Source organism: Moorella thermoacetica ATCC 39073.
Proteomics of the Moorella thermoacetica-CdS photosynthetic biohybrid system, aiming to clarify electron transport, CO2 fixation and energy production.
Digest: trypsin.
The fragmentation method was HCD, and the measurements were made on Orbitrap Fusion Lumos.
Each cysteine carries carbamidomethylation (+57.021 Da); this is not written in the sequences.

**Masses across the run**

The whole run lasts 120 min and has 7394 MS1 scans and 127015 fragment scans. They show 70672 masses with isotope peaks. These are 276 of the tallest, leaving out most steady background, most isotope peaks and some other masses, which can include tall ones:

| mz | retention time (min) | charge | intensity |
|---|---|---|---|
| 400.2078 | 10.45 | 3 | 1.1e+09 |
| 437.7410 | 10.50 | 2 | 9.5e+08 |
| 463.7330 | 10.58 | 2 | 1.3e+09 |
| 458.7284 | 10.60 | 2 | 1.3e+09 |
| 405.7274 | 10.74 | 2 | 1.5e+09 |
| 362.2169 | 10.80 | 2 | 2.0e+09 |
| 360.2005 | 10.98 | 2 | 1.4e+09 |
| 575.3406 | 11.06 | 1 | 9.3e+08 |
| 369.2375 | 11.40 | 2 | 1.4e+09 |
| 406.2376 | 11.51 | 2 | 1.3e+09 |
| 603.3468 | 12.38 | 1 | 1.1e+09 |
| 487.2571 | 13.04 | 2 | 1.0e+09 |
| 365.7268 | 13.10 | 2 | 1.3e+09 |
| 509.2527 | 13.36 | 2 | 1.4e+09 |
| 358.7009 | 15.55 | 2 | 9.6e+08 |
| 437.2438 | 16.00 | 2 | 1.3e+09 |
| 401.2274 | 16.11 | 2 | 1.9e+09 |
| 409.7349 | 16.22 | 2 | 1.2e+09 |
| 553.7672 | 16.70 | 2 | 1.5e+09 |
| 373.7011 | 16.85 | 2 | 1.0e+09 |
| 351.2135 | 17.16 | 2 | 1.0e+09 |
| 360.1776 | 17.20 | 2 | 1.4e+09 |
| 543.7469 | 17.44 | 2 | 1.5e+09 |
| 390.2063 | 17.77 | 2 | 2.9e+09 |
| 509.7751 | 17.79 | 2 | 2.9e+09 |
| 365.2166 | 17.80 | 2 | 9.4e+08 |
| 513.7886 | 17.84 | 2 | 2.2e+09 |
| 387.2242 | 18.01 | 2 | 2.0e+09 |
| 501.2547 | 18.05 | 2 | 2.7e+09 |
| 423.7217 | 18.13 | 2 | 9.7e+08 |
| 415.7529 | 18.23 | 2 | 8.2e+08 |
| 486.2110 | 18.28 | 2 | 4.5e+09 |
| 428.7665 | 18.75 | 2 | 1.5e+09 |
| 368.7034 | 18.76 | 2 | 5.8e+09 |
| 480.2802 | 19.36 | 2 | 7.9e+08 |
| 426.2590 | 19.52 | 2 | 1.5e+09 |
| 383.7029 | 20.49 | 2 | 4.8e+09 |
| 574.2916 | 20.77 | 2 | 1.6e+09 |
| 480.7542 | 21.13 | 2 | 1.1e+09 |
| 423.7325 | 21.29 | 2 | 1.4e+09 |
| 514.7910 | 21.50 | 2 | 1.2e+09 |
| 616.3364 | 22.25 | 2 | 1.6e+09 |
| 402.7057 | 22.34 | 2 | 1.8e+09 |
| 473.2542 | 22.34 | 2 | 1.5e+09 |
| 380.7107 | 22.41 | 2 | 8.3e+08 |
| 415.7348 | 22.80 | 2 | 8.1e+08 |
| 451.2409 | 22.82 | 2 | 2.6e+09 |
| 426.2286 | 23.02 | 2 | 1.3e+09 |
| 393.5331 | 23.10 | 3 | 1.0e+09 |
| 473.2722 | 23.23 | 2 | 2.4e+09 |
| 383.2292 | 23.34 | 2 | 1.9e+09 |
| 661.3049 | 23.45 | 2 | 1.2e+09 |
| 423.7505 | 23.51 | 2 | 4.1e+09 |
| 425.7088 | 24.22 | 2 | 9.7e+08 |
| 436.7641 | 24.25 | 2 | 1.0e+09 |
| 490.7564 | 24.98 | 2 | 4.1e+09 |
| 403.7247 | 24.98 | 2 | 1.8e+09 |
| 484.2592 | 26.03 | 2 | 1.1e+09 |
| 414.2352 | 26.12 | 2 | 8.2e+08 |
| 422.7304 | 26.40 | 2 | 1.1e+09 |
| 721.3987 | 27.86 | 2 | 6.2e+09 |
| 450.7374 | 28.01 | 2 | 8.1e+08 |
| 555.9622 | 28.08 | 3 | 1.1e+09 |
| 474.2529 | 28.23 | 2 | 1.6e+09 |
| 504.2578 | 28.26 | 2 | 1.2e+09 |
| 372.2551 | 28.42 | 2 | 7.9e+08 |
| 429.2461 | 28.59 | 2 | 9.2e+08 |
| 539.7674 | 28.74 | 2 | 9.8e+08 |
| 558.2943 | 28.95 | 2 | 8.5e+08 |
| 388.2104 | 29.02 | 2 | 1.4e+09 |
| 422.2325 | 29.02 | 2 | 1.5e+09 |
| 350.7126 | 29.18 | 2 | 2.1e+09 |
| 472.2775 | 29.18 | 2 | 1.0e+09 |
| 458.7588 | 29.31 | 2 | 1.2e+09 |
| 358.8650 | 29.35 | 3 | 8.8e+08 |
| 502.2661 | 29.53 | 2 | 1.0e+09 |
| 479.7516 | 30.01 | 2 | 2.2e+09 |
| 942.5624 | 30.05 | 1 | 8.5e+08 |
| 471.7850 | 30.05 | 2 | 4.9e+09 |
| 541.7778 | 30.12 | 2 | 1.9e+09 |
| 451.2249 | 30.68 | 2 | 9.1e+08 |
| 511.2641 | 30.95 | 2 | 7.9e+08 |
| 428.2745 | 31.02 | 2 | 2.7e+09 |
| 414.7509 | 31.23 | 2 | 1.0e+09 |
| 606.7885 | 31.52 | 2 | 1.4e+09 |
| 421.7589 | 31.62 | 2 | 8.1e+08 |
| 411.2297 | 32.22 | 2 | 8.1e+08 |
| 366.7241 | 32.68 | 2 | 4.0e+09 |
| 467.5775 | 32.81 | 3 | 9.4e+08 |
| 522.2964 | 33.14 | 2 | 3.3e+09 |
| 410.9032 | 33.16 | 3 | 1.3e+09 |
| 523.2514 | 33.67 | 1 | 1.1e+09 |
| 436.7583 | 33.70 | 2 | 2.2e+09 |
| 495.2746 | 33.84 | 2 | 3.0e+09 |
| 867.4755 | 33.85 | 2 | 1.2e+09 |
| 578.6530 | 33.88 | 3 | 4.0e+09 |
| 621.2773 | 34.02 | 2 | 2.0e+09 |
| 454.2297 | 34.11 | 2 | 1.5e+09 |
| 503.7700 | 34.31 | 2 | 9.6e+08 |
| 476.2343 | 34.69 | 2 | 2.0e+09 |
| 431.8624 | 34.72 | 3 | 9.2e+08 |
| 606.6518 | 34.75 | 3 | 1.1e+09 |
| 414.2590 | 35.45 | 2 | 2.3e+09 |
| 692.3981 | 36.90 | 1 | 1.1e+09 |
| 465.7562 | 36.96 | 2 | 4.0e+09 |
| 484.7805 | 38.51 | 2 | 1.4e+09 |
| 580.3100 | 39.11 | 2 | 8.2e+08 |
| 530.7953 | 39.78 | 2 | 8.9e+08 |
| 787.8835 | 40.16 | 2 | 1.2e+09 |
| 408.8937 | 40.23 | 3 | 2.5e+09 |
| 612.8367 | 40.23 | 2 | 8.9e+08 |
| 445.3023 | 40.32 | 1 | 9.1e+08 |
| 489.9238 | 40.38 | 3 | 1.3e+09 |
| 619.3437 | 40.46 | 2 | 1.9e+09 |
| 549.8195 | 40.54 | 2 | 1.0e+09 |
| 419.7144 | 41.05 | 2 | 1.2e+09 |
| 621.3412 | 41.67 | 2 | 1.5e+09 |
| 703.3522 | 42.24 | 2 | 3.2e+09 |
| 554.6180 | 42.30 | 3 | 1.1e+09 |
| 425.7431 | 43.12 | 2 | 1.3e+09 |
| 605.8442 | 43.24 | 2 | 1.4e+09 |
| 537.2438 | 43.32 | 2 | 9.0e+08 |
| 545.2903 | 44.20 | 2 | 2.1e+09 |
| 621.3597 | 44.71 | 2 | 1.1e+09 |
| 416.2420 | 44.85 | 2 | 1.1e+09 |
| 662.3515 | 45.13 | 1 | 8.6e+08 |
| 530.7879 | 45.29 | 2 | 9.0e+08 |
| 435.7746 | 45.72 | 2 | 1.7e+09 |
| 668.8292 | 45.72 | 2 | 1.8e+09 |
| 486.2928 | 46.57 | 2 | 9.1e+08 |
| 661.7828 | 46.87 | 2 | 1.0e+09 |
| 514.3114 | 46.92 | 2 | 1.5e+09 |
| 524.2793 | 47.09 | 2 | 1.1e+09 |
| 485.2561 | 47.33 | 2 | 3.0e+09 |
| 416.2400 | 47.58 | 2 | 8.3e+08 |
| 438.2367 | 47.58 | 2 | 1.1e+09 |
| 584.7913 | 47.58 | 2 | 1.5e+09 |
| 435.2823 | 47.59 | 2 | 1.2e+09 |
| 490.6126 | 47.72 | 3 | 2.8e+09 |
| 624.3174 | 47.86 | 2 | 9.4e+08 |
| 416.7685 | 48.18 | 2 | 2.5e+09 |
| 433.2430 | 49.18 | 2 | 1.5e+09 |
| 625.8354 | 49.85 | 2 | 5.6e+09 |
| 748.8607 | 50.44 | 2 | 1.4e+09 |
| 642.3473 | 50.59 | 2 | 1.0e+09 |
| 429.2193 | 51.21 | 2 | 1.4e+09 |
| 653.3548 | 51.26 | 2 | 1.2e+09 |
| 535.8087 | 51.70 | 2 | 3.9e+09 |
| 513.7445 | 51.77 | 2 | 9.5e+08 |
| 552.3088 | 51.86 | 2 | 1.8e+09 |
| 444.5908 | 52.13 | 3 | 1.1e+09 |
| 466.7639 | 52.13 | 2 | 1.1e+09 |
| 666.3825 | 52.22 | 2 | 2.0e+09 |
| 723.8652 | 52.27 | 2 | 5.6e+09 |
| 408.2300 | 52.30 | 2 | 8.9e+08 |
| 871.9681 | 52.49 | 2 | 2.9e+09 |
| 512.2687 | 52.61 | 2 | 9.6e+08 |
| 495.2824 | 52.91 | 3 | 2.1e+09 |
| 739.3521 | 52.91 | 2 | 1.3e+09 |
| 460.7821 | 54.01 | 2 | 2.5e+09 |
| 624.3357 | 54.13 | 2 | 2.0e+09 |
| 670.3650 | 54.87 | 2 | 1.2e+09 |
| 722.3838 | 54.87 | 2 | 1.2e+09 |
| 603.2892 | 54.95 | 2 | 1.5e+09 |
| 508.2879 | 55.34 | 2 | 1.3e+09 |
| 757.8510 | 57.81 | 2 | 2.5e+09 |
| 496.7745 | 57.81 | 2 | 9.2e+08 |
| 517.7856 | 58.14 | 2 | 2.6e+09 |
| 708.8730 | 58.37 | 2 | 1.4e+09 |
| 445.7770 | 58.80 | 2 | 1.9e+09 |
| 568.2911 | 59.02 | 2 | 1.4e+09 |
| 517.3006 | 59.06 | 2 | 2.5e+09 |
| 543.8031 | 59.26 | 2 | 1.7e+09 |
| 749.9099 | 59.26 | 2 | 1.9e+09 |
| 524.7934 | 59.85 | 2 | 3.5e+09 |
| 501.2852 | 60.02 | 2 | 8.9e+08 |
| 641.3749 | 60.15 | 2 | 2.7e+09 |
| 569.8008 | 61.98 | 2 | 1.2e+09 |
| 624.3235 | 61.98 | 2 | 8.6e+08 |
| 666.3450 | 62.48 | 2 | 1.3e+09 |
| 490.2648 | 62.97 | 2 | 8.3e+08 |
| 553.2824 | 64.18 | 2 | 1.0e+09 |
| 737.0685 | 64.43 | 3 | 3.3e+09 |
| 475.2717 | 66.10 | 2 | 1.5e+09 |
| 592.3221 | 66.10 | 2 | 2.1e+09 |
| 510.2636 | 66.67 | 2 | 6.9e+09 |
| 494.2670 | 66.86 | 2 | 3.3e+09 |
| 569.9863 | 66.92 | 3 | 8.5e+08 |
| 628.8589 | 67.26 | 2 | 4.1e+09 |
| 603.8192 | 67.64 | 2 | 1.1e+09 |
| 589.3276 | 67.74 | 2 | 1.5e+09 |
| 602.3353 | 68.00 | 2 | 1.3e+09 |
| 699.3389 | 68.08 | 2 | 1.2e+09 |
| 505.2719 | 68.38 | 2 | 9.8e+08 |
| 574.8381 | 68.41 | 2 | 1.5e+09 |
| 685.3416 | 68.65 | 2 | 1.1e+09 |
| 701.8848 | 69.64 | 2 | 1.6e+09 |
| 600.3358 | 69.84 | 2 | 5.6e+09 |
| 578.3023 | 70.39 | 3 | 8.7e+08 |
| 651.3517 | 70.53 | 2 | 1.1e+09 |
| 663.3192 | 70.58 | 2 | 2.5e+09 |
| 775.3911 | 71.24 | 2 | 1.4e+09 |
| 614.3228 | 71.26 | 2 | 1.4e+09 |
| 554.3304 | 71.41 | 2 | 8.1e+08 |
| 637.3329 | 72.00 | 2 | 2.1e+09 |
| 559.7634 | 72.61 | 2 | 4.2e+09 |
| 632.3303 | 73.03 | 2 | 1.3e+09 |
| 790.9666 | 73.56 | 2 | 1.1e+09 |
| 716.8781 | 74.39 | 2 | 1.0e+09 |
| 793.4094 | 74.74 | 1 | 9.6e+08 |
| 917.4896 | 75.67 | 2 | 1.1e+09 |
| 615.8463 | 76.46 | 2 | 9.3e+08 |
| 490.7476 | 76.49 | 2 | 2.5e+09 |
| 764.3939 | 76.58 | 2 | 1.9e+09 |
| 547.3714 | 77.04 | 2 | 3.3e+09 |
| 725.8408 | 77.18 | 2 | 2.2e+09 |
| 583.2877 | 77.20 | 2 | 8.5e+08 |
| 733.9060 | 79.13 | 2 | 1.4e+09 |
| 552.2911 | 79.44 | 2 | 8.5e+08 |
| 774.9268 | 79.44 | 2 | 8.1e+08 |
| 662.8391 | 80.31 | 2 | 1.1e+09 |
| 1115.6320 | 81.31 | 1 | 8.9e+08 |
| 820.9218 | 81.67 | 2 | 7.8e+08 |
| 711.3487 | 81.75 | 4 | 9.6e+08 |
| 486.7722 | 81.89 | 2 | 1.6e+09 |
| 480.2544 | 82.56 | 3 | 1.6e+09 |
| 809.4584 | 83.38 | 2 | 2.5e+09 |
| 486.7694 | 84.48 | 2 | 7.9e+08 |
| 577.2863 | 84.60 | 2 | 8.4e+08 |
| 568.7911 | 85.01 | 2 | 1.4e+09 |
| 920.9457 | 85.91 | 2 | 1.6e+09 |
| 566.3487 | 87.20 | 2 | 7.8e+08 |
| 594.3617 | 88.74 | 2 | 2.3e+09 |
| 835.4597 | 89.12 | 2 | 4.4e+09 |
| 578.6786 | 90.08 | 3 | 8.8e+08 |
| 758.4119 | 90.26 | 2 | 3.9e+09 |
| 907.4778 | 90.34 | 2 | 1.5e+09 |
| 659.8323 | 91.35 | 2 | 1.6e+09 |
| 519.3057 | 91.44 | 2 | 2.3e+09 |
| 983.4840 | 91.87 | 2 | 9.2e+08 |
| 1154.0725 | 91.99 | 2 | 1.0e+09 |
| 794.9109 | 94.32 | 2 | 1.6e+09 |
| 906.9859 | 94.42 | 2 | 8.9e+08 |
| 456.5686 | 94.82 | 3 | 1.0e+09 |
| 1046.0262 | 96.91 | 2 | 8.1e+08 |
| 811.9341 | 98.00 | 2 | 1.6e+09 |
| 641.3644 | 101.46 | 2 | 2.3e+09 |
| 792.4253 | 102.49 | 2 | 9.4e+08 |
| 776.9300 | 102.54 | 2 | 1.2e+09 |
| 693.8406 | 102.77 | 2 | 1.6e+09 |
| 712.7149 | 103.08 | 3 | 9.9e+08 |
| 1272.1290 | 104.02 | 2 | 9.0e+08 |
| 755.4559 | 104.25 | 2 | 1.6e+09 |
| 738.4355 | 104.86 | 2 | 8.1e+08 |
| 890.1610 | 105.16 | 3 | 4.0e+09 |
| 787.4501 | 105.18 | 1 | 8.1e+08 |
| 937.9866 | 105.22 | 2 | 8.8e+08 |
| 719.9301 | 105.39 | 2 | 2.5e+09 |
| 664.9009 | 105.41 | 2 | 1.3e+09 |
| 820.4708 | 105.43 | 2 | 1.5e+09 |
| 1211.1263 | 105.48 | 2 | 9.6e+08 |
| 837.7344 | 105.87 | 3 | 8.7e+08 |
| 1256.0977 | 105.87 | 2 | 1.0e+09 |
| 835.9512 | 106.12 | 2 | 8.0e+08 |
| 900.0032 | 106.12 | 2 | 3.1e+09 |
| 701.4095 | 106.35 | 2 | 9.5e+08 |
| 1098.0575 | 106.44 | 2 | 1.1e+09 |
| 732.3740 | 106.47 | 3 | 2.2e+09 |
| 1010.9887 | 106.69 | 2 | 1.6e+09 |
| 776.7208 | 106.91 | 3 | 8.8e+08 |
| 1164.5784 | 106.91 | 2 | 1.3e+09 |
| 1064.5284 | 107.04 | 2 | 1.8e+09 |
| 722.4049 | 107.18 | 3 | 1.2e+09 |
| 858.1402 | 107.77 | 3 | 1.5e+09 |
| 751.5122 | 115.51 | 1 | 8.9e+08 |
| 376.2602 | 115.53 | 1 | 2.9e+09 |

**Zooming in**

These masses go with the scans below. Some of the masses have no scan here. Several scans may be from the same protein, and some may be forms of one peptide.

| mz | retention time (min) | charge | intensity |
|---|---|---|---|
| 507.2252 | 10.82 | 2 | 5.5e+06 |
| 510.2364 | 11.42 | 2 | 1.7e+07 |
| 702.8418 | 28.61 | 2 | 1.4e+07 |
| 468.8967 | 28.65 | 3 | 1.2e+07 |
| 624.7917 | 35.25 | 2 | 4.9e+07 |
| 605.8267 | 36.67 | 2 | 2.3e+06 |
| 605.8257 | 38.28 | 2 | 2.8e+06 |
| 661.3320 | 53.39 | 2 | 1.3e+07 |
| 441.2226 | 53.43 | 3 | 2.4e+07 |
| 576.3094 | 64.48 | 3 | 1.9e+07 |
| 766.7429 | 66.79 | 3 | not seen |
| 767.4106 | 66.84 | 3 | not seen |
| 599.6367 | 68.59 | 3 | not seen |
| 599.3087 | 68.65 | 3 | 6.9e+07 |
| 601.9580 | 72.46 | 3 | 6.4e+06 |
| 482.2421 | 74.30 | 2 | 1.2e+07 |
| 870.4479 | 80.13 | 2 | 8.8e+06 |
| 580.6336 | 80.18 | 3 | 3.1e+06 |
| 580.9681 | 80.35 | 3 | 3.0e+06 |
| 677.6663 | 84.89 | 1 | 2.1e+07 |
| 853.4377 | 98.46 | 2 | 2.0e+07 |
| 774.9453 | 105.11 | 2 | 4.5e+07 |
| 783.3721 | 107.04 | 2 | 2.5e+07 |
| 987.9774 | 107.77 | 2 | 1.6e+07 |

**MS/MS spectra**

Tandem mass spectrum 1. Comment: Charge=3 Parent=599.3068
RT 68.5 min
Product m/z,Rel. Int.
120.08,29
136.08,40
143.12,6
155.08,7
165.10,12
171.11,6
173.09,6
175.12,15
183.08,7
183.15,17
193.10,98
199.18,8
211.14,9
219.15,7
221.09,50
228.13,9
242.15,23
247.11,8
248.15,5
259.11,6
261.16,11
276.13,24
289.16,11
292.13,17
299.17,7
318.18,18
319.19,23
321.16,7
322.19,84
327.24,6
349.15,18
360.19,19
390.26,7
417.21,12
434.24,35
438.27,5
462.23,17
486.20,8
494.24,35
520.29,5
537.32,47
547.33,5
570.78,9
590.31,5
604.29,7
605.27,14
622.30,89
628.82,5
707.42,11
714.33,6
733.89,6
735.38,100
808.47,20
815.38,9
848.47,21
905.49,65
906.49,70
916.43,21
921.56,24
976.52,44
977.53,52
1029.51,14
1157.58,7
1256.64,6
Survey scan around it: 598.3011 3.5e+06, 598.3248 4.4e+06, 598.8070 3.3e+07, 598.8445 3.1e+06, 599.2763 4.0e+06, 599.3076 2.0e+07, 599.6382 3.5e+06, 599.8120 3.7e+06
Identified fragments: a2 (173.09) | y1 (175.12) | b2-H2O (183.08) | y9-NH3++ (570.78) | y10++ (628.82) | y5 (714.33) | y12++ (733.89) | y6 (815.38) | y7 (916.43) | y8 (1029.51) | y9 (1157.58) | y10 (1256.64)
Peptide: EAEPIVQITTSWHER
Reliability: 90%
Protein: a variant or close relative of Transposase (putative) YhgA-like domain-containing protein (Moth_0181, Q2RM23)
Likely co-fragmented peptide: GYAGLIQGDFR (2+), giving b2 (221.09) | b3 (292.13) | y2 (322.19) | b4 (349.15) | b5 (462.23) | y4 (494.24) | y5 (622.30) | y6 (735.38) | y7 (848.47) | y8 (905.49) | y9 (976.52)

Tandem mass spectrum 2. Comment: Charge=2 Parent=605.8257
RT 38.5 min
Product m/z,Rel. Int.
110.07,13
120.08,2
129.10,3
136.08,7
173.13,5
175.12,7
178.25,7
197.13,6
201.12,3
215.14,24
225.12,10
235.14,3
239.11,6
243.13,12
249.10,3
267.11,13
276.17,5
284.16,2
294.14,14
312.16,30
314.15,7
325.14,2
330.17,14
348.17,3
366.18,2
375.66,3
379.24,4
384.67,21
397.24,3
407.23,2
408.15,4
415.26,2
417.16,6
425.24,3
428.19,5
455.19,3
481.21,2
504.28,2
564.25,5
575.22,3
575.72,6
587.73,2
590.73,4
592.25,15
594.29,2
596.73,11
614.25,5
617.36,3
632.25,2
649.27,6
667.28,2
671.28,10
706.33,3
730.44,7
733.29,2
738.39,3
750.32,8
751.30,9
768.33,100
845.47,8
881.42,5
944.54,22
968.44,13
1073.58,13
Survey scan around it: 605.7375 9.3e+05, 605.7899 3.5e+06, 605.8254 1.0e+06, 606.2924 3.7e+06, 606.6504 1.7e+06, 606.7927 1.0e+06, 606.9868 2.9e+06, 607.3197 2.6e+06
Identified fragments: Imm-H (110.07) | y1 (175.12) | a2 (239.11) | b2-H2O (249.10) | b2 (267.11) | y2 (276.17) | b3-H2O (348.17) | b3 (366.18) | b4 (481.21) | y4 (504.28) | b5 (594.29) | y5 (617.36) | y6 (730.44) | y7 (845.47) | y8 (944.54) | y9 (1073.58)
Peptide: HEVDILVETR
Reliability: 99%
Protein: Transposase (putative) YhgA-like domain-containing protein (Moth_0181, Q2RM23)
Likely co-fragmented peptide: ELSLPGGENHGT (2+), giving b2 (243.13) | y3 (314.15) | b3 (330.17) | y4 (428.19) | y6 (614.25) | y7 (671.28) | y8 (768.33) | y9 (881.42) | y10 (968.44)

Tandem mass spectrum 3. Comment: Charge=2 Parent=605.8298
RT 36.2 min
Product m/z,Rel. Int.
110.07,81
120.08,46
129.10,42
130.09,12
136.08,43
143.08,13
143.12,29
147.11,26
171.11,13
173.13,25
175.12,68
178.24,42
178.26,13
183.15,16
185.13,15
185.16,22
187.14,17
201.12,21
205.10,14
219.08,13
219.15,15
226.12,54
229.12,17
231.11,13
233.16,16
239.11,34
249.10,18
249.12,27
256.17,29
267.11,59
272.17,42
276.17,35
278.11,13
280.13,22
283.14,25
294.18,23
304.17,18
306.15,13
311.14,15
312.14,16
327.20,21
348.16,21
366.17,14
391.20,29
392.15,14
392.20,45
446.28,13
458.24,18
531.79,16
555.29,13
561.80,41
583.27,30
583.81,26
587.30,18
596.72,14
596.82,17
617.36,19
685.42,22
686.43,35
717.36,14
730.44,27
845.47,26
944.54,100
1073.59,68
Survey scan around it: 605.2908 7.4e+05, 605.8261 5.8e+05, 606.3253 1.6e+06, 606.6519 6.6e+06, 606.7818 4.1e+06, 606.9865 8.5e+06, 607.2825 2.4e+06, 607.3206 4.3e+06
Same precursor as scan 2, but 2 min earlier. Shared peaks include scan 2's b3, y1, y2, y5, y6, y7, y8 and y9.
Identified fragments: Imm-H (110.07) | y1 (175.12) | a2 (239.11) | b2-H2O (249.10) | b2 (267.11) | y2 (276.17) | b3-H2O (348.16) | b3 (366.17) | prec-H2O++ (596.82) | y5 (617.36) | y6 (730.44) | y7 (845.47) | y8 (944.54) | y9 (1073.59)
Peptide: HEVDILVETR
Reliability: 90%
Protein: Transposase (putative) YhgA-like domain-containing protein (Moth_0181, Q2RM23)

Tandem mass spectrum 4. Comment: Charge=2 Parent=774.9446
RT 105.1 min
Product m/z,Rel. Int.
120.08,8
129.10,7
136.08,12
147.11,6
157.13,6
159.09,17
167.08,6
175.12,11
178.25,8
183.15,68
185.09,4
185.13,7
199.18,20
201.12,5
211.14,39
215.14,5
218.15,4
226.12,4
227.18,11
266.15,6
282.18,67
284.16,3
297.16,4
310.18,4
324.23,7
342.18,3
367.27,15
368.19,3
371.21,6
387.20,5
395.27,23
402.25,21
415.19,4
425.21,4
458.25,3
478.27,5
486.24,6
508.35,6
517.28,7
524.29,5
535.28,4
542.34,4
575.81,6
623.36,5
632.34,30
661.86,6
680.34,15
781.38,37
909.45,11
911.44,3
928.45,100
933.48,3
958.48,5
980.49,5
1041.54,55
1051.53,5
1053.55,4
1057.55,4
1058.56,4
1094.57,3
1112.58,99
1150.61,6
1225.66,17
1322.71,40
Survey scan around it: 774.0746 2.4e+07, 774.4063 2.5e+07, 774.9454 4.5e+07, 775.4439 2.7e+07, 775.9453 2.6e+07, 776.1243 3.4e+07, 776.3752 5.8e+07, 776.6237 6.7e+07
Identified fragments: Imm-F (120.08) | Imm-Y (136.08) | internal IA-CO (157.13) | y1 (175.12) | internal LP-CO (183.15) | internal IA (185.13) | a2 (199.18) | internal LP (211.14) | b2 (227.18) | internal PIA (282.18) | b3 (324.23) | internal LPIA (395.27) | y3 (402.25) | b5 (508.35) | y4 (517.28) | internal PIAIF (542.34) | y11++ (661.86) | y5 (680.34) | y6 (781.38) | y7 (928.45) | y8 (1041.54) | y9-H2O (1094.57) | y9 (1112.58) | y10 (1225.66) | y11 (1322.71)
Peptide: ILPIAIFTYDQVR
Reliability: 99%
Protein: Transposase (putative) YhgA-like domain-containing protein (Moth_0181, Q2RM23)

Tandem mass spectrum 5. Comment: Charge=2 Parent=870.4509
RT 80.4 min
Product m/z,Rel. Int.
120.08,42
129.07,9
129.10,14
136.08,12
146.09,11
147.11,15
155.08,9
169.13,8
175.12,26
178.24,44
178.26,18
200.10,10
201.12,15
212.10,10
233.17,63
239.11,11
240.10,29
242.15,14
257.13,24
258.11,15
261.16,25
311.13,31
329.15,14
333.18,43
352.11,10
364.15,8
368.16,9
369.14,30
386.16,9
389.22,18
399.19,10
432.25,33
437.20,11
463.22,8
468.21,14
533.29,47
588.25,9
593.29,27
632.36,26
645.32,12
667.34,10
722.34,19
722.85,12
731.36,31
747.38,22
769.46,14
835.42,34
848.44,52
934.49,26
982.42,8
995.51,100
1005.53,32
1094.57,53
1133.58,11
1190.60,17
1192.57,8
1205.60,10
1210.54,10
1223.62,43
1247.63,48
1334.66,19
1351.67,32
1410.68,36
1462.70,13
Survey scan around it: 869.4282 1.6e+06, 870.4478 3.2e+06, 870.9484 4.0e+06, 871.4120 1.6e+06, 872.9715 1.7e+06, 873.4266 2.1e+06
Identified fragments: Imm-F (120.08) | y1-H2O (129.10) | y1 (147.11) | internal VT (201.12) | a2 (233.17) | internal QE-H2O (240.10) | internal LQ (242.15) | internal QQ (257.13) | internal QE (258.11) | b2 (261.16) | y3 (333.18) | internal FTD (364.15) | b3 (389.22) | y4 (432.25) | y5 (533.29) | y6 (632.36) | y12-H2O++ (667.34) | y13-H2O++ (731.36) | y7 (747.38) | y8 (848.44) | y9 (995.51) | y10 (1094.57) | y11-H2O (1205.60) | y11 (1223.62) | y12-NH3 (1334.66) | y12 (1351.67) | y13-NH3 (1462.70)
Peptide: FLQQEVFTDVTVGEK
Reliability: 99%
Protein: Transposase (putative) YhgA-like domain-containing protein (Moth_0181, Q2RM23)
Likely co-fragmented peptide: EAQYGGQAVIEGVMMR (2+), giving y1 (175.12) | b3 (329.15) | y3 (437.20) | y5 (593.29) | y7 (835.42) | y8 (934.49) | y10 (1133.58) | y11 (1190.60) | y12 (1247.63) | y13 (1410.68)

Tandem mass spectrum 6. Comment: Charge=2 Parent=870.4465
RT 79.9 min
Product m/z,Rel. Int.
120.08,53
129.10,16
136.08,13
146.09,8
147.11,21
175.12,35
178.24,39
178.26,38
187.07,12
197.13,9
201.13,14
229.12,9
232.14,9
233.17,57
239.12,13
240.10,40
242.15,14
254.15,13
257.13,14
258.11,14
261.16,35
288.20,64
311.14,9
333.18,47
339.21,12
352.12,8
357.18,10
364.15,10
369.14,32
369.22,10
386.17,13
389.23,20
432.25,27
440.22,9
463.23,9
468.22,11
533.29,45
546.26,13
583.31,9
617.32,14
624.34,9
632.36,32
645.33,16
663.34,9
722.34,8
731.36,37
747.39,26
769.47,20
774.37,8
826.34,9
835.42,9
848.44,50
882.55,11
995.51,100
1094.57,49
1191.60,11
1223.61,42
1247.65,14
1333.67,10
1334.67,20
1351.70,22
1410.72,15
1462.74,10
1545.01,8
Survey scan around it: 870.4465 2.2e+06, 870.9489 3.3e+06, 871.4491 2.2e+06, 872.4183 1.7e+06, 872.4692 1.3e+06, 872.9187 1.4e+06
The same precursor as scan 5 and at about the same time. Shared peaks include that scan's y4, y5, y6, y7, y8, y9, y10 and y11.
Identified fragments: Imm-F (120.08) | y1-H2O (129.10) | y1 (147.11) | internal GE (187.07) | internal VT (201.13) | internal EV (229.12) | a2 (233.17) | internal QE-H2O (240.10) | internal LQ (242.15) | internal QQ (257.13) | internal QE (258.11) | b2 (261.16) | y3 (333.18) | internal QEV (357.18) | internal QQE (386.17) | y4 (432.25) | y5 (533.29) | y6 (632.36) | y7 (747.39) | y8 (848.44) | y9 (995.51) | y10 (1094.57) | y11 (1223.61) | y12-H2O (1333.67)
Peptide: FLQQEVFTDVTVGEK
Reliability: 99%
Protein: Transposase (putative) YhgA-like domain-containing protein (Moth_0181, Q2RM23)

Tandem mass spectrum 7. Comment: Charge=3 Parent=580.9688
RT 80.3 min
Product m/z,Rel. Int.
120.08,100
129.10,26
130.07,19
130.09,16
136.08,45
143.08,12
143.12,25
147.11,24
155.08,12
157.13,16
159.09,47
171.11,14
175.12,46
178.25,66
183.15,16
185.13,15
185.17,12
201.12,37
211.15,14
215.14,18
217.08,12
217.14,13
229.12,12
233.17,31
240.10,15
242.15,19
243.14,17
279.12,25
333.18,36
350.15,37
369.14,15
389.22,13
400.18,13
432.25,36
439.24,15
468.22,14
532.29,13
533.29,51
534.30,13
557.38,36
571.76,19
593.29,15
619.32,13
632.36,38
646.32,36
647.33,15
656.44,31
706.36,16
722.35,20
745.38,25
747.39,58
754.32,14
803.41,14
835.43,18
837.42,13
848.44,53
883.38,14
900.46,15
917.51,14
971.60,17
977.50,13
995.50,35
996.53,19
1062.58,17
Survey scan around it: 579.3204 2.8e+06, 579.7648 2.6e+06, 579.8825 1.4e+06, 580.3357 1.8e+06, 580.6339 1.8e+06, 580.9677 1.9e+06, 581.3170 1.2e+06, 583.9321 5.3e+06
Identified fragments: Imm-F (120.08) | y1-H2O (129.10) | y2-NH3++ (130.07) | y1-NH3 (130.09) | y1 (147.11) | a2 (233.17) | y3 (333.18) | y4 (432.25) | y5 (533.29) | y6 (632.36) | b5 (646.32) | b6 (745.38) | y7 (747.39) | y8 (848.44) | y9-H2O (977.50) | y9 (995.50)
Peptide: FLQQEVFTDVTVGEK isolated at M+1
Reliability: 99%
Protein: Transposase (putative) YhgA-like domain-containing protein (Moth_0181, Q2RM23)

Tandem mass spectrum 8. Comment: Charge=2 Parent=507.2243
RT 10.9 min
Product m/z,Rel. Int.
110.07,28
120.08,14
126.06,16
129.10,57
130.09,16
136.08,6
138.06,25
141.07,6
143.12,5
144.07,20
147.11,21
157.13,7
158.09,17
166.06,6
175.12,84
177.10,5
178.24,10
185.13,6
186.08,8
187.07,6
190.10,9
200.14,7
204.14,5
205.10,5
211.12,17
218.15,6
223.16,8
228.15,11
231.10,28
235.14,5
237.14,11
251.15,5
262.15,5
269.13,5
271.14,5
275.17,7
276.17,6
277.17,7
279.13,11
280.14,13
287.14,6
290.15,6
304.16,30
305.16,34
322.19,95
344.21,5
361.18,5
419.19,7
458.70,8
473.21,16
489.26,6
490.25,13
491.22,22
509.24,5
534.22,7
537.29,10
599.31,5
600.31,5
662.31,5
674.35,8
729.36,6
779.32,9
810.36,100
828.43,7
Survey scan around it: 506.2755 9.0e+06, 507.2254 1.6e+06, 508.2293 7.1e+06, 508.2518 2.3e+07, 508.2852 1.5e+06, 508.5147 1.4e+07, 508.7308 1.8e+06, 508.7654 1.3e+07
Identified fragments: Imm-F (120.08) | b2-CH4SO (141.07) | y1-NH3 (158.09) | y1 (175.12) | y3 (419.19) | y4 (534.22) | y5 (662.31)
Peptide: M[Oxidation]GFKDEDR
Reliability: 90%
Protein: Transposase (putative) YhgA-like domain-containing protein (Moth_0181, Q2RM23)

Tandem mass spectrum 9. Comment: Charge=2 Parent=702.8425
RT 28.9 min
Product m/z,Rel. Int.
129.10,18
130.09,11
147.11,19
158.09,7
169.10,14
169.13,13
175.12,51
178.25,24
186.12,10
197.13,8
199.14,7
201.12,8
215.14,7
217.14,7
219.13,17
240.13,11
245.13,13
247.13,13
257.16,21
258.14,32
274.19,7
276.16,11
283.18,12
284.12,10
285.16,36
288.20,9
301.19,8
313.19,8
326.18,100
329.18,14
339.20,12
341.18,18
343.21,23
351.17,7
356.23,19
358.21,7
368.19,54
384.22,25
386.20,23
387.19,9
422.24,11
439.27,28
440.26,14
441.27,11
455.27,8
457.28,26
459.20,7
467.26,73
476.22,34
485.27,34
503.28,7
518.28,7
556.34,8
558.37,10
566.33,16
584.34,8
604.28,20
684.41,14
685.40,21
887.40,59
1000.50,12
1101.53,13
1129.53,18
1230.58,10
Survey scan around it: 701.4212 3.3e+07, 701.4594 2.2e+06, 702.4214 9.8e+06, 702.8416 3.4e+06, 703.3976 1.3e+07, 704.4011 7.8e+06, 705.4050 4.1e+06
Identified fragments: y1-H2O (129.10) | y1-NH3 (130.09) | y1 (147.11) | y2-H2O (258.14) | y2 (276.16) | internal PAD (284.12) | y3-H2O (387.19) | b4-NH3 (459.20) | b4 (476.22) | y4 (518.28) | b5 (604.28) | b8 (887.40) | a10 (1101.53) | b10 (1129.53) | y11-H2O (1230.58)
Peptide: RFGDQPADLEEK
Reliability: 99%
Protein: Transposase (putative) YhgA-like domain-containing protein (Moth_0181, Q2RM23)

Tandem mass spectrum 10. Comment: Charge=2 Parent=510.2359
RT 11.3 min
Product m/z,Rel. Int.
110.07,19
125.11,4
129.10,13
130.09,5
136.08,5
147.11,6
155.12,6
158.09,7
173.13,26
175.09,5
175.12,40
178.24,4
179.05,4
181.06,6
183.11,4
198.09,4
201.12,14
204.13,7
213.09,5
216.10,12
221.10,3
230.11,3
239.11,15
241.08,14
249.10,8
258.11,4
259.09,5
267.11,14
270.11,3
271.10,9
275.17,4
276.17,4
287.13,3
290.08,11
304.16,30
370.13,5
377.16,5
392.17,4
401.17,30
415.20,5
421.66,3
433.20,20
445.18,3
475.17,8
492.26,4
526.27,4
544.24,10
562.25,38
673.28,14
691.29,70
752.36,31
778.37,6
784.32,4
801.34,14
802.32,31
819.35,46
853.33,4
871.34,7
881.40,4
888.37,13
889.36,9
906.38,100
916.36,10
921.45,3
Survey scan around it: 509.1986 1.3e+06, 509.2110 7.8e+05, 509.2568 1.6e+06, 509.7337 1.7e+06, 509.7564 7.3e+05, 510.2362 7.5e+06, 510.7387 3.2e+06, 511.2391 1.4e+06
Identified fragments: y1-NH3 (158.09) | a2 (173.13) | y1 (175.12) | b2-H2O (183.11) | internal SQ-H2O (198.09) | b2 (201.12) | internal SQ (216.10) | internal QE-CO (230.11) | internal EE-H2O (241.08) | internal QE (258.11) | internal EE (259.09) | y2-NH3 (287.13) | y2 (304.16) | y6-H2O++ (401.17) | y3-H2O (415.20) | y3 (433.20) | y7-NH3++ (445.18) | y4-H2O (544.24) | y4 (562.25) | y5-H2O (673.28) | y5 (691.29) | y6-H2O (801.34) | y6-NH3 (802.32) | y6 (819.35) | y7-H2O (888.37) | y7-NH3 (889.36) | y7 (906.38)
Peptide: LSQEEEER
Reliability: 99%
Protein: Transposase (putative) YhgA-like domain-containing protein (Moth_0181, Q2RM23)

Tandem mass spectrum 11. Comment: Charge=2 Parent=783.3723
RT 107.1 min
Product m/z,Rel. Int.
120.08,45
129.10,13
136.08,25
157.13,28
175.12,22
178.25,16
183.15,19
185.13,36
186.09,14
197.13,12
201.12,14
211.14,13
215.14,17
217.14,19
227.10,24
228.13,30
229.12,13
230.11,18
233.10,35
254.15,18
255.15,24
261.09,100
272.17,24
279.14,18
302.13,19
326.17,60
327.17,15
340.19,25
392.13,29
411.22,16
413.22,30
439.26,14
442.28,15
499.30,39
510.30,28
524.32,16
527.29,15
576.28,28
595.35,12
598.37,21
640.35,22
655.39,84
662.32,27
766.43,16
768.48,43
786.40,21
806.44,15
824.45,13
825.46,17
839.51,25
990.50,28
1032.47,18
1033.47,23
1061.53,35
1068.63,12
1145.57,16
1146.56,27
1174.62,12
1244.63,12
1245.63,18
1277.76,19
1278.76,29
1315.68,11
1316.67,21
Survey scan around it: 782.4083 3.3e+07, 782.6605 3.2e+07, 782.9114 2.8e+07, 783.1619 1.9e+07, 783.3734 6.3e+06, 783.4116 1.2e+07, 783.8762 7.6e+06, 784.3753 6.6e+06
Identified fragments: Imm-F (120.08) | y1-H2O (129.10) | Imm-Y (136.08) | a2 (233.10) | b2 (261.09) | b3 (392.13) | y4 (510.30) | y6 (786.40) | y8 (990.50) | y9 (1061.53) | y10 (1174.62)
Peptide: MEMLAGFFESYLK
Reliability: 99%
Protein: Transposase (putative) YhgA-like domain-containing protein (Moth_0181, Q2RM23)

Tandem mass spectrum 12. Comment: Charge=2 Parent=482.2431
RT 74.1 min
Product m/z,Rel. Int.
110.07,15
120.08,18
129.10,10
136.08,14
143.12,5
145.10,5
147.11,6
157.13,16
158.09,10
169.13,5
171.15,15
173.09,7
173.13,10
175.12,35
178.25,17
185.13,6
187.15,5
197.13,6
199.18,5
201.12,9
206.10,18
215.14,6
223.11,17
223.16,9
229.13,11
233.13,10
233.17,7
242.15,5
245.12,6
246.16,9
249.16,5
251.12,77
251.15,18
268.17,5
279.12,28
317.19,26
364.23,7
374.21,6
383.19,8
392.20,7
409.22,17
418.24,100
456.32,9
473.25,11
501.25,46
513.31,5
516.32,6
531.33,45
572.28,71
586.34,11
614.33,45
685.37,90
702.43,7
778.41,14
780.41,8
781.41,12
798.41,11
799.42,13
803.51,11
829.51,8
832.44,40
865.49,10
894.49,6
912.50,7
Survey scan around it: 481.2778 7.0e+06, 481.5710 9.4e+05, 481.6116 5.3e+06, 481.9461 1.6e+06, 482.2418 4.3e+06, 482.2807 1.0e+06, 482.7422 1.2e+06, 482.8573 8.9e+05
Identified fragments: Imm-F (120.08) | Imm-Y (136.08) | y1-NH3 (158.09) | y1 (175.12) | y2-NH3 (245.12) | a2 (251.12) | b2 (279.12) | b3 (392.20) | y3 (409.22) | y4 (572.28) | y5 (685.37) | y6 (832.44)
Peptide: MFIYFSR
Reliability: 99%
Protein: Transposase (putative) YhgA-like domain-containing protein (Moth_0181, Q2RM23)
Likely co-fragmented peptide: SYLHIPSIITAAR (3+), giving y2 (246.16) | y3 (317.19) | y4 (418.24) | b4 (501.25) | y5 (531.33) | b5 (614.33) | b7 (798.41)

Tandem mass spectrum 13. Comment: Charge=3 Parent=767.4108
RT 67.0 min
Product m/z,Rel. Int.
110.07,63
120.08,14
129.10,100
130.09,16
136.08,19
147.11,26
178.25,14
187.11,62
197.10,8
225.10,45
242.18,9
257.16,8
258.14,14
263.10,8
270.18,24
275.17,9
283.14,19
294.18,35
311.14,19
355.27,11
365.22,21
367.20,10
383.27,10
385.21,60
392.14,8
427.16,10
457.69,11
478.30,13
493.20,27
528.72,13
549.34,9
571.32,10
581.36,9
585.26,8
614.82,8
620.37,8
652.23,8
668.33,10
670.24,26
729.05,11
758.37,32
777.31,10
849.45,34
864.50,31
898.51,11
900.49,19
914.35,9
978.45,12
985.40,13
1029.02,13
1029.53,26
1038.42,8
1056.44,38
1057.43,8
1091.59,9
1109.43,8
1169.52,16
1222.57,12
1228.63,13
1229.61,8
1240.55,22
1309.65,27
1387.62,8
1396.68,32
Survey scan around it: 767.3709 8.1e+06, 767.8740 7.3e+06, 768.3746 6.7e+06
Identified fragments: Imm-H (110.07) | y1-H2O (129.10) | y1-NH3 (130.09) | Imm-Y (136.08) | y1 (147.11) | b2 (242.18) | y2-H2O (257.16) | y2-NH3 (258.14) | y2 (275.17) | y10++ (614.82) | y19+++ (729.05) | y7 (849.45) | y18++ (1029.02) | y18++ iso1 (1029.53) | y9 (1091.59) | y10 (1228.63)
Peptide: LKGEEGLIMVHIEPQSYVQK isolated at M+2
Reliability: 85%
Protein: Transposase (putative) YhgA-like domain-containing protein (Moth_0181, Q2RM23)

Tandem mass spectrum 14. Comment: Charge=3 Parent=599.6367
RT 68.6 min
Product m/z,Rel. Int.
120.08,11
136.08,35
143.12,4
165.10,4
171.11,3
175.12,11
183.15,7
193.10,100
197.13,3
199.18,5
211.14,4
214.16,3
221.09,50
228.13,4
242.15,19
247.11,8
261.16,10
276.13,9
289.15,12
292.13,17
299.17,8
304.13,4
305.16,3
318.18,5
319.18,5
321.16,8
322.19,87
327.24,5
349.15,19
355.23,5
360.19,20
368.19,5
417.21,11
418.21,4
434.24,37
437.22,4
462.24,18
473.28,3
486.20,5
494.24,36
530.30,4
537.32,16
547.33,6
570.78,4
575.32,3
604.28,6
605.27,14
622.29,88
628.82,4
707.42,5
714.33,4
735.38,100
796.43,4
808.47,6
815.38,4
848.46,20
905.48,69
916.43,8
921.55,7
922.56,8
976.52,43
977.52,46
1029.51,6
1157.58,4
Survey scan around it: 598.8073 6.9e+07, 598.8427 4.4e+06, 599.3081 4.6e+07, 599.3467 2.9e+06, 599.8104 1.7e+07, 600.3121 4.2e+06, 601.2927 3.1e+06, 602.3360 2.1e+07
Identified fragments: y1 (175.12) | y9-NH3++ (570.78) | y10++ (628.82) | y5 (714.33) | y6 (815.38) | y7 (916.43) | y8 (1029.51) | y9 (1157.58)
Peptide: EAEPIVQITTSWHER isolated at M+1
Reliability: 70%
Protein: a variant or close relative of Transposase (putative) YhgA-like domain-containing protein (Moth_0181, Q2RM23), if the peptide is right

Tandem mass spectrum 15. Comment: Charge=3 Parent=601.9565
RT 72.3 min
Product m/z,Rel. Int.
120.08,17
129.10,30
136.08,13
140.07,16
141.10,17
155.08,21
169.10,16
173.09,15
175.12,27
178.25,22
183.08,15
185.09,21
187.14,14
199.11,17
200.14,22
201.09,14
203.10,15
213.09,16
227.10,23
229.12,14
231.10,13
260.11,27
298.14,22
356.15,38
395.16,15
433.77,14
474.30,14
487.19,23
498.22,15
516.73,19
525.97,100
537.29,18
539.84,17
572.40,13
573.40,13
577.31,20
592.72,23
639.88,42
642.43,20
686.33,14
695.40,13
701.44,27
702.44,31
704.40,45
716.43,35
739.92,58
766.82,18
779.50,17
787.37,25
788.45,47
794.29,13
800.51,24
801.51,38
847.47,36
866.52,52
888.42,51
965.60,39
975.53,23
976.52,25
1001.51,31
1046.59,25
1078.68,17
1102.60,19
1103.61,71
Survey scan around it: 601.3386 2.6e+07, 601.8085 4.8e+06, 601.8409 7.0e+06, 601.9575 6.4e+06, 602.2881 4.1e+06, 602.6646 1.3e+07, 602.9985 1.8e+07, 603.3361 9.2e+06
Identified fragments: y1-H2O (129.10) | a2 (173.09) | b2-H2O (183.08) | b2 (201.09) | y5 (686.33) | y6 (787.37) | y7 (888.42) | y8 (1001.51)
Peptide: EAETIMQITTSWHEK
Reliability: 90%
Protein: Transposase (putative) YhgA-like domain-containing protein (Moth_0181, Q2RM23)

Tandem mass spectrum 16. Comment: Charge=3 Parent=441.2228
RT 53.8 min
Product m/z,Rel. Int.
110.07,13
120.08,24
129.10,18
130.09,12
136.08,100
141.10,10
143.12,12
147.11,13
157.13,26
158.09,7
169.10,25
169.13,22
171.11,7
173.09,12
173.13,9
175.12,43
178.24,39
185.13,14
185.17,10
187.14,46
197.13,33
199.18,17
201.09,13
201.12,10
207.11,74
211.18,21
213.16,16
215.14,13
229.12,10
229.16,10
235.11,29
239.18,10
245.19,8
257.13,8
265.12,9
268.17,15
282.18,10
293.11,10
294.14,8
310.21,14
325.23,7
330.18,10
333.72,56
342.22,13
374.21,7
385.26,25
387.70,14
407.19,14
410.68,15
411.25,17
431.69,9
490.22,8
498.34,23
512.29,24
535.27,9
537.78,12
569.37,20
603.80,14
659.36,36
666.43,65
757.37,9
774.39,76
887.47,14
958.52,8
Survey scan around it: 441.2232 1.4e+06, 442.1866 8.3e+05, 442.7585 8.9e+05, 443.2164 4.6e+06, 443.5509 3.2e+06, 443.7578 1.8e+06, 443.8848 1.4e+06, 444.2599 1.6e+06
Identified fragments: Imm-H (110.07) | Imm-F (120.08) | Imm-Y (136.08) | y1-NH3 (158.09) | y1 (175.12) | a2 (207.11) | b2 (235.11) | y5++ (330.18) | y6++ (387.70) | y3 (411.25) | y4 (512.29) | y9-H2O++ (535.27) | y5 (659.36) | y6-NH3 (757.37) | y6 (774.39) | y7 (887.47) | y8 (958.52)
Peptide: AYEAIDFTHVR
Reliability: 99%
Protein: Transposase (putative) YhgA-like domain-containing protein (Moth_0181, Q2RM23)

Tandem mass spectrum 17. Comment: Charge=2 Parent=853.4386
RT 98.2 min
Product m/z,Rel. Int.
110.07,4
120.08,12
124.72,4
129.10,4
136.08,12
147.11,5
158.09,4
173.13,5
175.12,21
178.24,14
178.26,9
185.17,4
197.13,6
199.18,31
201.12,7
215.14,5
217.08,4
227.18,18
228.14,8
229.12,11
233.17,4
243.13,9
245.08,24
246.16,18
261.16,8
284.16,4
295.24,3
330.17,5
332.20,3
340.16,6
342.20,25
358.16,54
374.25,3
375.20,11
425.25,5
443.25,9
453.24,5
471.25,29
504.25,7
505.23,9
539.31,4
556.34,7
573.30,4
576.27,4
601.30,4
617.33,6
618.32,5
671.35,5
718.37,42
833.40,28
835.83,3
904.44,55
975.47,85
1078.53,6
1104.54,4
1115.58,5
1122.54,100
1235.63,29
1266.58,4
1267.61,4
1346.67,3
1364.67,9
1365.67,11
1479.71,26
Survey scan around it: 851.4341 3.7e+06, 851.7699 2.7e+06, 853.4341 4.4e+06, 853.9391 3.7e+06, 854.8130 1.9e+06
Identified fragments: Imm-F (120.08) | y1-NH3 (158.09) | y1 (175.12) | internal TI-H2O (197.13) | a2 (199.18) | internal LD-CO (201.12) | internal TI (215.14) | internal DT (217.08) | b2 (227.18) | internal LD (229.12) | internal LF-CO (233.17) | internal EL (243.13) | internal DE (245.08) | y2 (246.16) | internal LF (261.16) | internal LFA (332.20) | b3 (342.20) | internal LDE (358.16) | y3 (375.20) | a4 (443.25) | b4-H2O (453.24) | b4 (471.25) | y4 (504.25) | internal DELF (505.23) | y5 (617.33) | y11++ (618.32) | y6 (718.37) | y7 (833.40) | y8 (904.44) | y9 (975.47) | y10-H2O (1104.54) | y10 (1122.54) | y11 (1235.63) | y12-H2O (1346.67) | y12 (1364.67) | y12 iso1 (1365.67) | y13 (1479.71)
Peptide: ILDELFAADTIEEAR
Reliability: 99%
Protein: a variant or close relative of Transposase (putative) YhgA-like domain-containing protein (Moth_0181, Q2RM23)

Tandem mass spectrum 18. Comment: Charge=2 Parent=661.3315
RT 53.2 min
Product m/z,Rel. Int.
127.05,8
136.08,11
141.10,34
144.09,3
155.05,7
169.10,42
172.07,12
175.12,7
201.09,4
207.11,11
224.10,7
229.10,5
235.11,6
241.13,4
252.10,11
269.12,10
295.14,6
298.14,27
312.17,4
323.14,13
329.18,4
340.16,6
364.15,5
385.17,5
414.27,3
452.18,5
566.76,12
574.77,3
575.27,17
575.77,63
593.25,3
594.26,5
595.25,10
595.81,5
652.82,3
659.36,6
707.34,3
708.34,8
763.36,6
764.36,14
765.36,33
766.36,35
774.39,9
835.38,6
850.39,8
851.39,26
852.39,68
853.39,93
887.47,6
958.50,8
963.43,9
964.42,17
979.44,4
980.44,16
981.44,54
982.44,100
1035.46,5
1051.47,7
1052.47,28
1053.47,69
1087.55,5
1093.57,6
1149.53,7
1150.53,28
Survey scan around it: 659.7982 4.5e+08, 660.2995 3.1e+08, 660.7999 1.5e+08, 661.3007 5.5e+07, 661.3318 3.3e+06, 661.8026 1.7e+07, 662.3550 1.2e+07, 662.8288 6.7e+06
Same neutral mass as scan 16, in a different charge state. The peaks in common include that scan's b2, y1, y5, y6, y7 and y8.
Identified fragments: Imm-Y (136.08) | y1 (175.12) | a2 (207.11) | b2 (235.11) | b3 (364.15) | prec-NH3++ (652.82) | y5 (659.36) | y6 (774.39) | y7 (887.47) | y8 (958.50) | y9 (1087.55)
Peptide: AYEAIDFTHVR
Reliability: 90%
Protein: Transposase (putative) YhgA-like domain-containing protein (Moth_0181, Q2RM23)

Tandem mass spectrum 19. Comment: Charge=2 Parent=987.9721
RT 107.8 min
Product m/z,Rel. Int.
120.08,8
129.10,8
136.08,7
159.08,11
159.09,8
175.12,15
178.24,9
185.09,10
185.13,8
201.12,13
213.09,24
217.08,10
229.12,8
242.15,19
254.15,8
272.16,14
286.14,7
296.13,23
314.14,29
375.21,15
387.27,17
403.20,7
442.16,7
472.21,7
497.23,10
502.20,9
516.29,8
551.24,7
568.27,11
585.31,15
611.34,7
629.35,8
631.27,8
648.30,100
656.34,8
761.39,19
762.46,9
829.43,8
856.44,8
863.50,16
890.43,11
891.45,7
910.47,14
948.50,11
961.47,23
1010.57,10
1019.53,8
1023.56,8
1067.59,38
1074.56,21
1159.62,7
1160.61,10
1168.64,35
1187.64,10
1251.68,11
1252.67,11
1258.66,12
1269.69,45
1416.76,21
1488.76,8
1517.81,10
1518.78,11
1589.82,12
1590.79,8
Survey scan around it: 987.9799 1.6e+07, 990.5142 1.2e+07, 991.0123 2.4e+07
Identified fragments: Imm-F (120.08) | y1 (175.12) | a2 (217.08) | a3 (314.14) | y3 (387.27) | y6 (762.46) | y15-H2O++ (856.44) | y7 (863.50) | y8 (1010.57) | y9 (1067.59) | y10 (1168.64) | y11-H2O (1251.68) | y11-NH3 (1252.67) | y11 (1269.69) | y12 (1416.76) | y13 (1517.81)
Peptide: DEPDTFTTGFTFLDVLR isolated at M+1
Reliability: 90%
Protein: Transposase (putative) YhgA-like domain-containing protein (Moth_0181, Q2RM23)

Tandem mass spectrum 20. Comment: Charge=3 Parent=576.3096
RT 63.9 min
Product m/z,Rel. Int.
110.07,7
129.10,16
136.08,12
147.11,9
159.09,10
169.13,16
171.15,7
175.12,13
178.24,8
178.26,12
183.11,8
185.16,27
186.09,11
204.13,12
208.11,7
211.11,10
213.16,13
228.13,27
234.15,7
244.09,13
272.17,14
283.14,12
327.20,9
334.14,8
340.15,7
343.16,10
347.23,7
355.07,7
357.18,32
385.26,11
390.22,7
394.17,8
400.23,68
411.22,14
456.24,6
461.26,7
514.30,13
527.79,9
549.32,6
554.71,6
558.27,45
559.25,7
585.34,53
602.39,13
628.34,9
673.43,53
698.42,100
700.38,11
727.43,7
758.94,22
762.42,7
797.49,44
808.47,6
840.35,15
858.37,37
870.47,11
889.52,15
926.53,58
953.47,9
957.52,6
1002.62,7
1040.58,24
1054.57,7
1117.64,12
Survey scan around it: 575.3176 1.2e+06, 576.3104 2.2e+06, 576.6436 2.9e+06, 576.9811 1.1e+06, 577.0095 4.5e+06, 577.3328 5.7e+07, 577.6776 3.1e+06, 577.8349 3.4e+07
Identified fragments: Imm-H (110.07) | y1-H2O (129.10) | Imm-Y (136.08) | y1 (147.11) | y2 (234.15) | y3 (347.23) | y11++ (549.32) | y6 (602.39) | y7 (673.43) | b7 (858.37)
Peptide: EYIHSNNPVAAALLSK
Reliability: 90%
Protein: Transposase (putative) YhgA-like domain-containing protein (Moth_0181, Q2RM23)

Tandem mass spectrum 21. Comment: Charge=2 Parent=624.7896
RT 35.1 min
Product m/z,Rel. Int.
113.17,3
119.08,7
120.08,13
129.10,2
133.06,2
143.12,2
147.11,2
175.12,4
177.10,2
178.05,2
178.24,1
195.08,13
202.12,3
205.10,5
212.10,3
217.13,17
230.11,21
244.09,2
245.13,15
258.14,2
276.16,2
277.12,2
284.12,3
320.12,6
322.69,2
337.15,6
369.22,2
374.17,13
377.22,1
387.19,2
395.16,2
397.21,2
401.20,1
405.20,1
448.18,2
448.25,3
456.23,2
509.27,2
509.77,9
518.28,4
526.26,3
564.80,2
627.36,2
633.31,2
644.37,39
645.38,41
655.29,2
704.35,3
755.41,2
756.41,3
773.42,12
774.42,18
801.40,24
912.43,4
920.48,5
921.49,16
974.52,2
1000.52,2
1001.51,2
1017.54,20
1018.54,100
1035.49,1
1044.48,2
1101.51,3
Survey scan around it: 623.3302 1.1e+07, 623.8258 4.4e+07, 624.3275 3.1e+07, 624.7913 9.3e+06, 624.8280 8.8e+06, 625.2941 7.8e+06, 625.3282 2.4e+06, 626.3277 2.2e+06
Compared with scan 9, this peptide measures about 156.11 Da lighter. Shared peaks include scan 9's y1, y2 and y4. Shifted by that mass: scan 9's b4 to 320.12 (b3 here), b5 to 448.18 (b4 here).
Identified fragments: Imm-F (120.08) | y1-H2O (129.10) | y1 (147.11) | a2 (177.10) | b2 (205.10) | y2-H2O (258.14) | y2 (276.16) | b3 (320.12) | y3-H2O (387.19) | y7++ (401.20) | y3 (405.20) | b4 (448.18) | y8-H2O++ (456.23) | y4 (518.28) | y5 (633.31) | y6 (704.35) | y7 (801.40) | y8-NH3 (912.43) | y9 (1044.48) | y10 (1101.51)
Peptide: FGDQPADLEEK
Reliability: 99%
Protein: Transposase (putative) YhgA-like domain-containing protein (Moth_0181, Q2RM23)
Likely co-fragmented peptide: TQPFEPVATTR (2+), giving y1 (175.12) | b2 (230.11) | y3 (377.22) | y4 (448.25) | y6 (644.37) | y7 (773.42) | y8 (920.48) | y9 (1017.54)

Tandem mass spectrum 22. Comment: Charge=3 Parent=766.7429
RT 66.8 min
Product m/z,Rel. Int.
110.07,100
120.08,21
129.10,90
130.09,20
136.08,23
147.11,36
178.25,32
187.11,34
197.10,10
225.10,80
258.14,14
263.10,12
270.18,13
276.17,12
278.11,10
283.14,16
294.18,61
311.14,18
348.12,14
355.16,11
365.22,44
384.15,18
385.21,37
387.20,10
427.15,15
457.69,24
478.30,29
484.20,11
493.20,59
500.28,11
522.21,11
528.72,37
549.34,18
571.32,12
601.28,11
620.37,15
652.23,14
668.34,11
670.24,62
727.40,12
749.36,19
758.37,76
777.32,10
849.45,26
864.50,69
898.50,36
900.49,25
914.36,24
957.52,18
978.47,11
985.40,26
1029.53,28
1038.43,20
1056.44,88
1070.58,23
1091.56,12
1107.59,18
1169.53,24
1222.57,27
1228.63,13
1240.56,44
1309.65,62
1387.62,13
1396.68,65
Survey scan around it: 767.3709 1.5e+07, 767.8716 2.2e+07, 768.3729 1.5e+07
Identified fragments: Imm-H (110.07) | y1-H2O (129.10) | y1-NH3 (130.09) | Imm-Y (136.08) | y1 (147.11) | y2-NH3 (258.14) | b7 (727.40) | y7 (849.45) | b10 (1070.58) | y9 (1091.56) | y10 (1228.63)
Peptide: LKGEEGLIMVHIEPQSYVQK
Reliability: 90%
Protein: Transposase (putative) YhgA-like domain-containing protein (Moth_0181, Q2RM23)
Likely co-fragmented peptide: HSSDNEPFAALAFK (2+), giving b2 (225.10) | y2 (294.18) | y3 (365.22) | b4 (427.15) | y4 (478.30) | y5 (549.34) | y6 (620.37) | b6 (670.24) | y8 (864.50) | b8 (914.36) | b9 (985.40) | b10 (1056.44) | b11 (1169.53) | b12 (1240.56) | y12 (1309.65) | b13 (1387.62) | y13 (1396.68)

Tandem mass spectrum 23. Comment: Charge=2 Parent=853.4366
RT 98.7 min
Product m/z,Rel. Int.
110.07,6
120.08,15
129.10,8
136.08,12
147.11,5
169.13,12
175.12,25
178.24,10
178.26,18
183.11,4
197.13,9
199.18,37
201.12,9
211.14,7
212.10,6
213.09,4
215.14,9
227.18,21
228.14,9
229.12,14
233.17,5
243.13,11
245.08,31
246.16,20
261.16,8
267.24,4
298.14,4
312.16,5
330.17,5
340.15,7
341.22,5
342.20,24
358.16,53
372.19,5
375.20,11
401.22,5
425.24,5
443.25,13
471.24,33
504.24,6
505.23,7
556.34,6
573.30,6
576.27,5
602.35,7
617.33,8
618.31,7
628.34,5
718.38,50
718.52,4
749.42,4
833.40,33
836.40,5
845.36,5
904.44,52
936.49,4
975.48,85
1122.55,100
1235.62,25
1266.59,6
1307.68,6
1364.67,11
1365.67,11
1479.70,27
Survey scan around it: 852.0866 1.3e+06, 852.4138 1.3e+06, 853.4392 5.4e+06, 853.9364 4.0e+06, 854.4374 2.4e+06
Same precursor as scan 17. Recurring here: scan 17's y7, y8, y9, y10, y11, y11++, y12 and y13.
Identified fragments: Imm-F (120.08) | y1 (175.12) | internal TI-H2O (197.13) | a2 (199.18) | internal LD-CO (201.12) | internal TI (215.14) | b2 (227.18) | internal LD (229.12) | internal LF-CO (233.17) | internal EL (243.13) | internal DE (245.08) | y2 (246.16) | internal LF (261.16) | internal DTI-H2O (312.16) | internal DTI (330.17) | internal LDE-H2O (340.15) | b3 (342.20) | internal LDE (358.16) | y3 (375.20) | a4 (443.25) | b4 (471.24) | y4 (504.24) | internal DELF (505.23) | y5 (617.33) | y11++ (618.31) | y6 (718.38) | y7 (833.40) | y8 (904.44) | y9 (975.48) | y10 (1122.55) | y11 (1235.62) | y12 (1364.67) | y12 iso1 (1365.67) | y13 (1479.70)
Peptide: ILDELFAADTIEEAR
Reliability: 99%
Protein: a variant or close relative of Transposase (putative) YhgA-like domain-containing protein (Moth_0181, Q2RM23)

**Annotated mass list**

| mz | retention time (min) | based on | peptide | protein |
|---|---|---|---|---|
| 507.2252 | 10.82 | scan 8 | M[Oxidation]GFKDEDR | Transposase (putative) YhgA-like domain-containing protein (Q2RM23) |
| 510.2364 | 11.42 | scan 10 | LSQEEEER | Transposase (putative) YhgA-like domain-containing protein (Q2RM23) |
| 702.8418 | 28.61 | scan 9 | RFGDQPADLEEK | Transposase (putative) YhgA-like domain-containing protein (Q2RM23) |
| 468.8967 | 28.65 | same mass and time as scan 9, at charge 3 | RFGDQPADLEEK | Transposase (putative) YhgA-like domain-containing protein (Q2RM23) |
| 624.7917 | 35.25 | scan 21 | FGDQPADLEEK | Transposase (putative) YhgA-like domain-containing protein (Q2RM23) |
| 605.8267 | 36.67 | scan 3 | HEVDILVETR | Transposase (putative) YhgA-like domain-containing protein (Q2RM23) |
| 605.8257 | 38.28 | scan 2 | HEVDILVETR | Transposase (putative) YhgA-like domain-containing protein (Q2RM23) |
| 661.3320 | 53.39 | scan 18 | AYEAIDFTHVR | Transposase (putative) YhgA-like domain-containing protein (Q2RM23) |
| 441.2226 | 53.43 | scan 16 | AYEAIDFTHVR | Transposase (putative) YhgA-like domain-containing protein (Q2RM23) |
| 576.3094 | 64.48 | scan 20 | EYIHSNNPVAAALLSK | Transposase (putative) YhgA-like domain-containing protein (Q2RM23) |
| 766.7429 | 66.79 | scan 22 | LKGEEGLIMVHIEPQSYVQK | Transposase (putative) YhgA-like domain-containing protein (Q2RM23) |
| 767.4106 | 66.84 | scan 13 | LKGEEGLIMVHIEPQSYVQK isolated at M+2 | Transposase (putative) YhgA-like domain-containing protein (Q2RM23) |
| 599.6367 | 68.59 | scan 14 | EAEPIVQITTSWHER isolated at M+1 (uncertain) | a variant or close relative of Transposase (putative) YhgA-like domain-containing protein (Q2RM23), if the peptide is right |
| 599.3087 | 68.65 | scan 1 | EAEPIVQITTSWHER | a variant or close relative of Transposase (putative) YhgA-like domain-containing protein (Q2RM23) |
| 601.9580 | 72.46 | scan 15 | EAETIMQITTSWHEK | Transposase (putative) YhgA-like domain-containing protein (Q2RM23) |
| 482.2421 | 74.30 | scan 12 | MFIYFSR | Transposase (putative) YhgA-like domain-containing protein (Q2RM23) |
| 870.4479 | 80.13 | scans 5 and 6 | FLQQEVFTDVTVGEK | Transposase (putative) YhgA-like domain-containing protein (Q2RM23) |
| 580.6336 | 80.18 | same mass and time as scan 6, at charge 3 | FLQQEVFTDVTVGEK | Transposase (putative) YhgA-like domain-containing protein (Q2RM23) |
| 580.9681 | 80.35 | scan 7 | FLQQEVFTDVTVGEK isolated at M+1 | Transposase (putative) YhgA-like domain-containing protein (Q2RM23) |
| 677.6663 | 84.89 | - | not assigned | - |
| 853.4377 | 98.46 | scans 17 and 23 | ILDELFAADTIEEAR | a variant or close relative of Transposase (putative) YhgA-like domain-containing protein (Q2RM23) |
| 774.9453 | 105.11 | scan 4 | ILPIAIFTYDQVR | Transposase (putative) YhgA-like domain-containing protein (Q2RM23) |
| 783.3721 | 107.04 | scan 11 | MEMLAGFFESYLK | Transposase (putative) YhgA-like domain-containing protein (Q2RM23) |
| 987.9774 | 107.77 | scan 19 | DEPDTFTTGFTFLDVLR isolated at M+1 | Transposase (putative) YhgA-like domain-containing protein (Q2RM23) |

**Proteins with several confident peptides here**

- Scans 1, 2, 3, 4, 5, 6, 7, 8, 9, 10, 11, 12, 13, 15, 16, 17, 18, 19, 20, 21, 22 and 23: 16 peptides of Transposase (putative) YhgA-like domain-containing protein (Moth_0181, Q2RM23) or of its close relatives. Scan 14 may belong here too.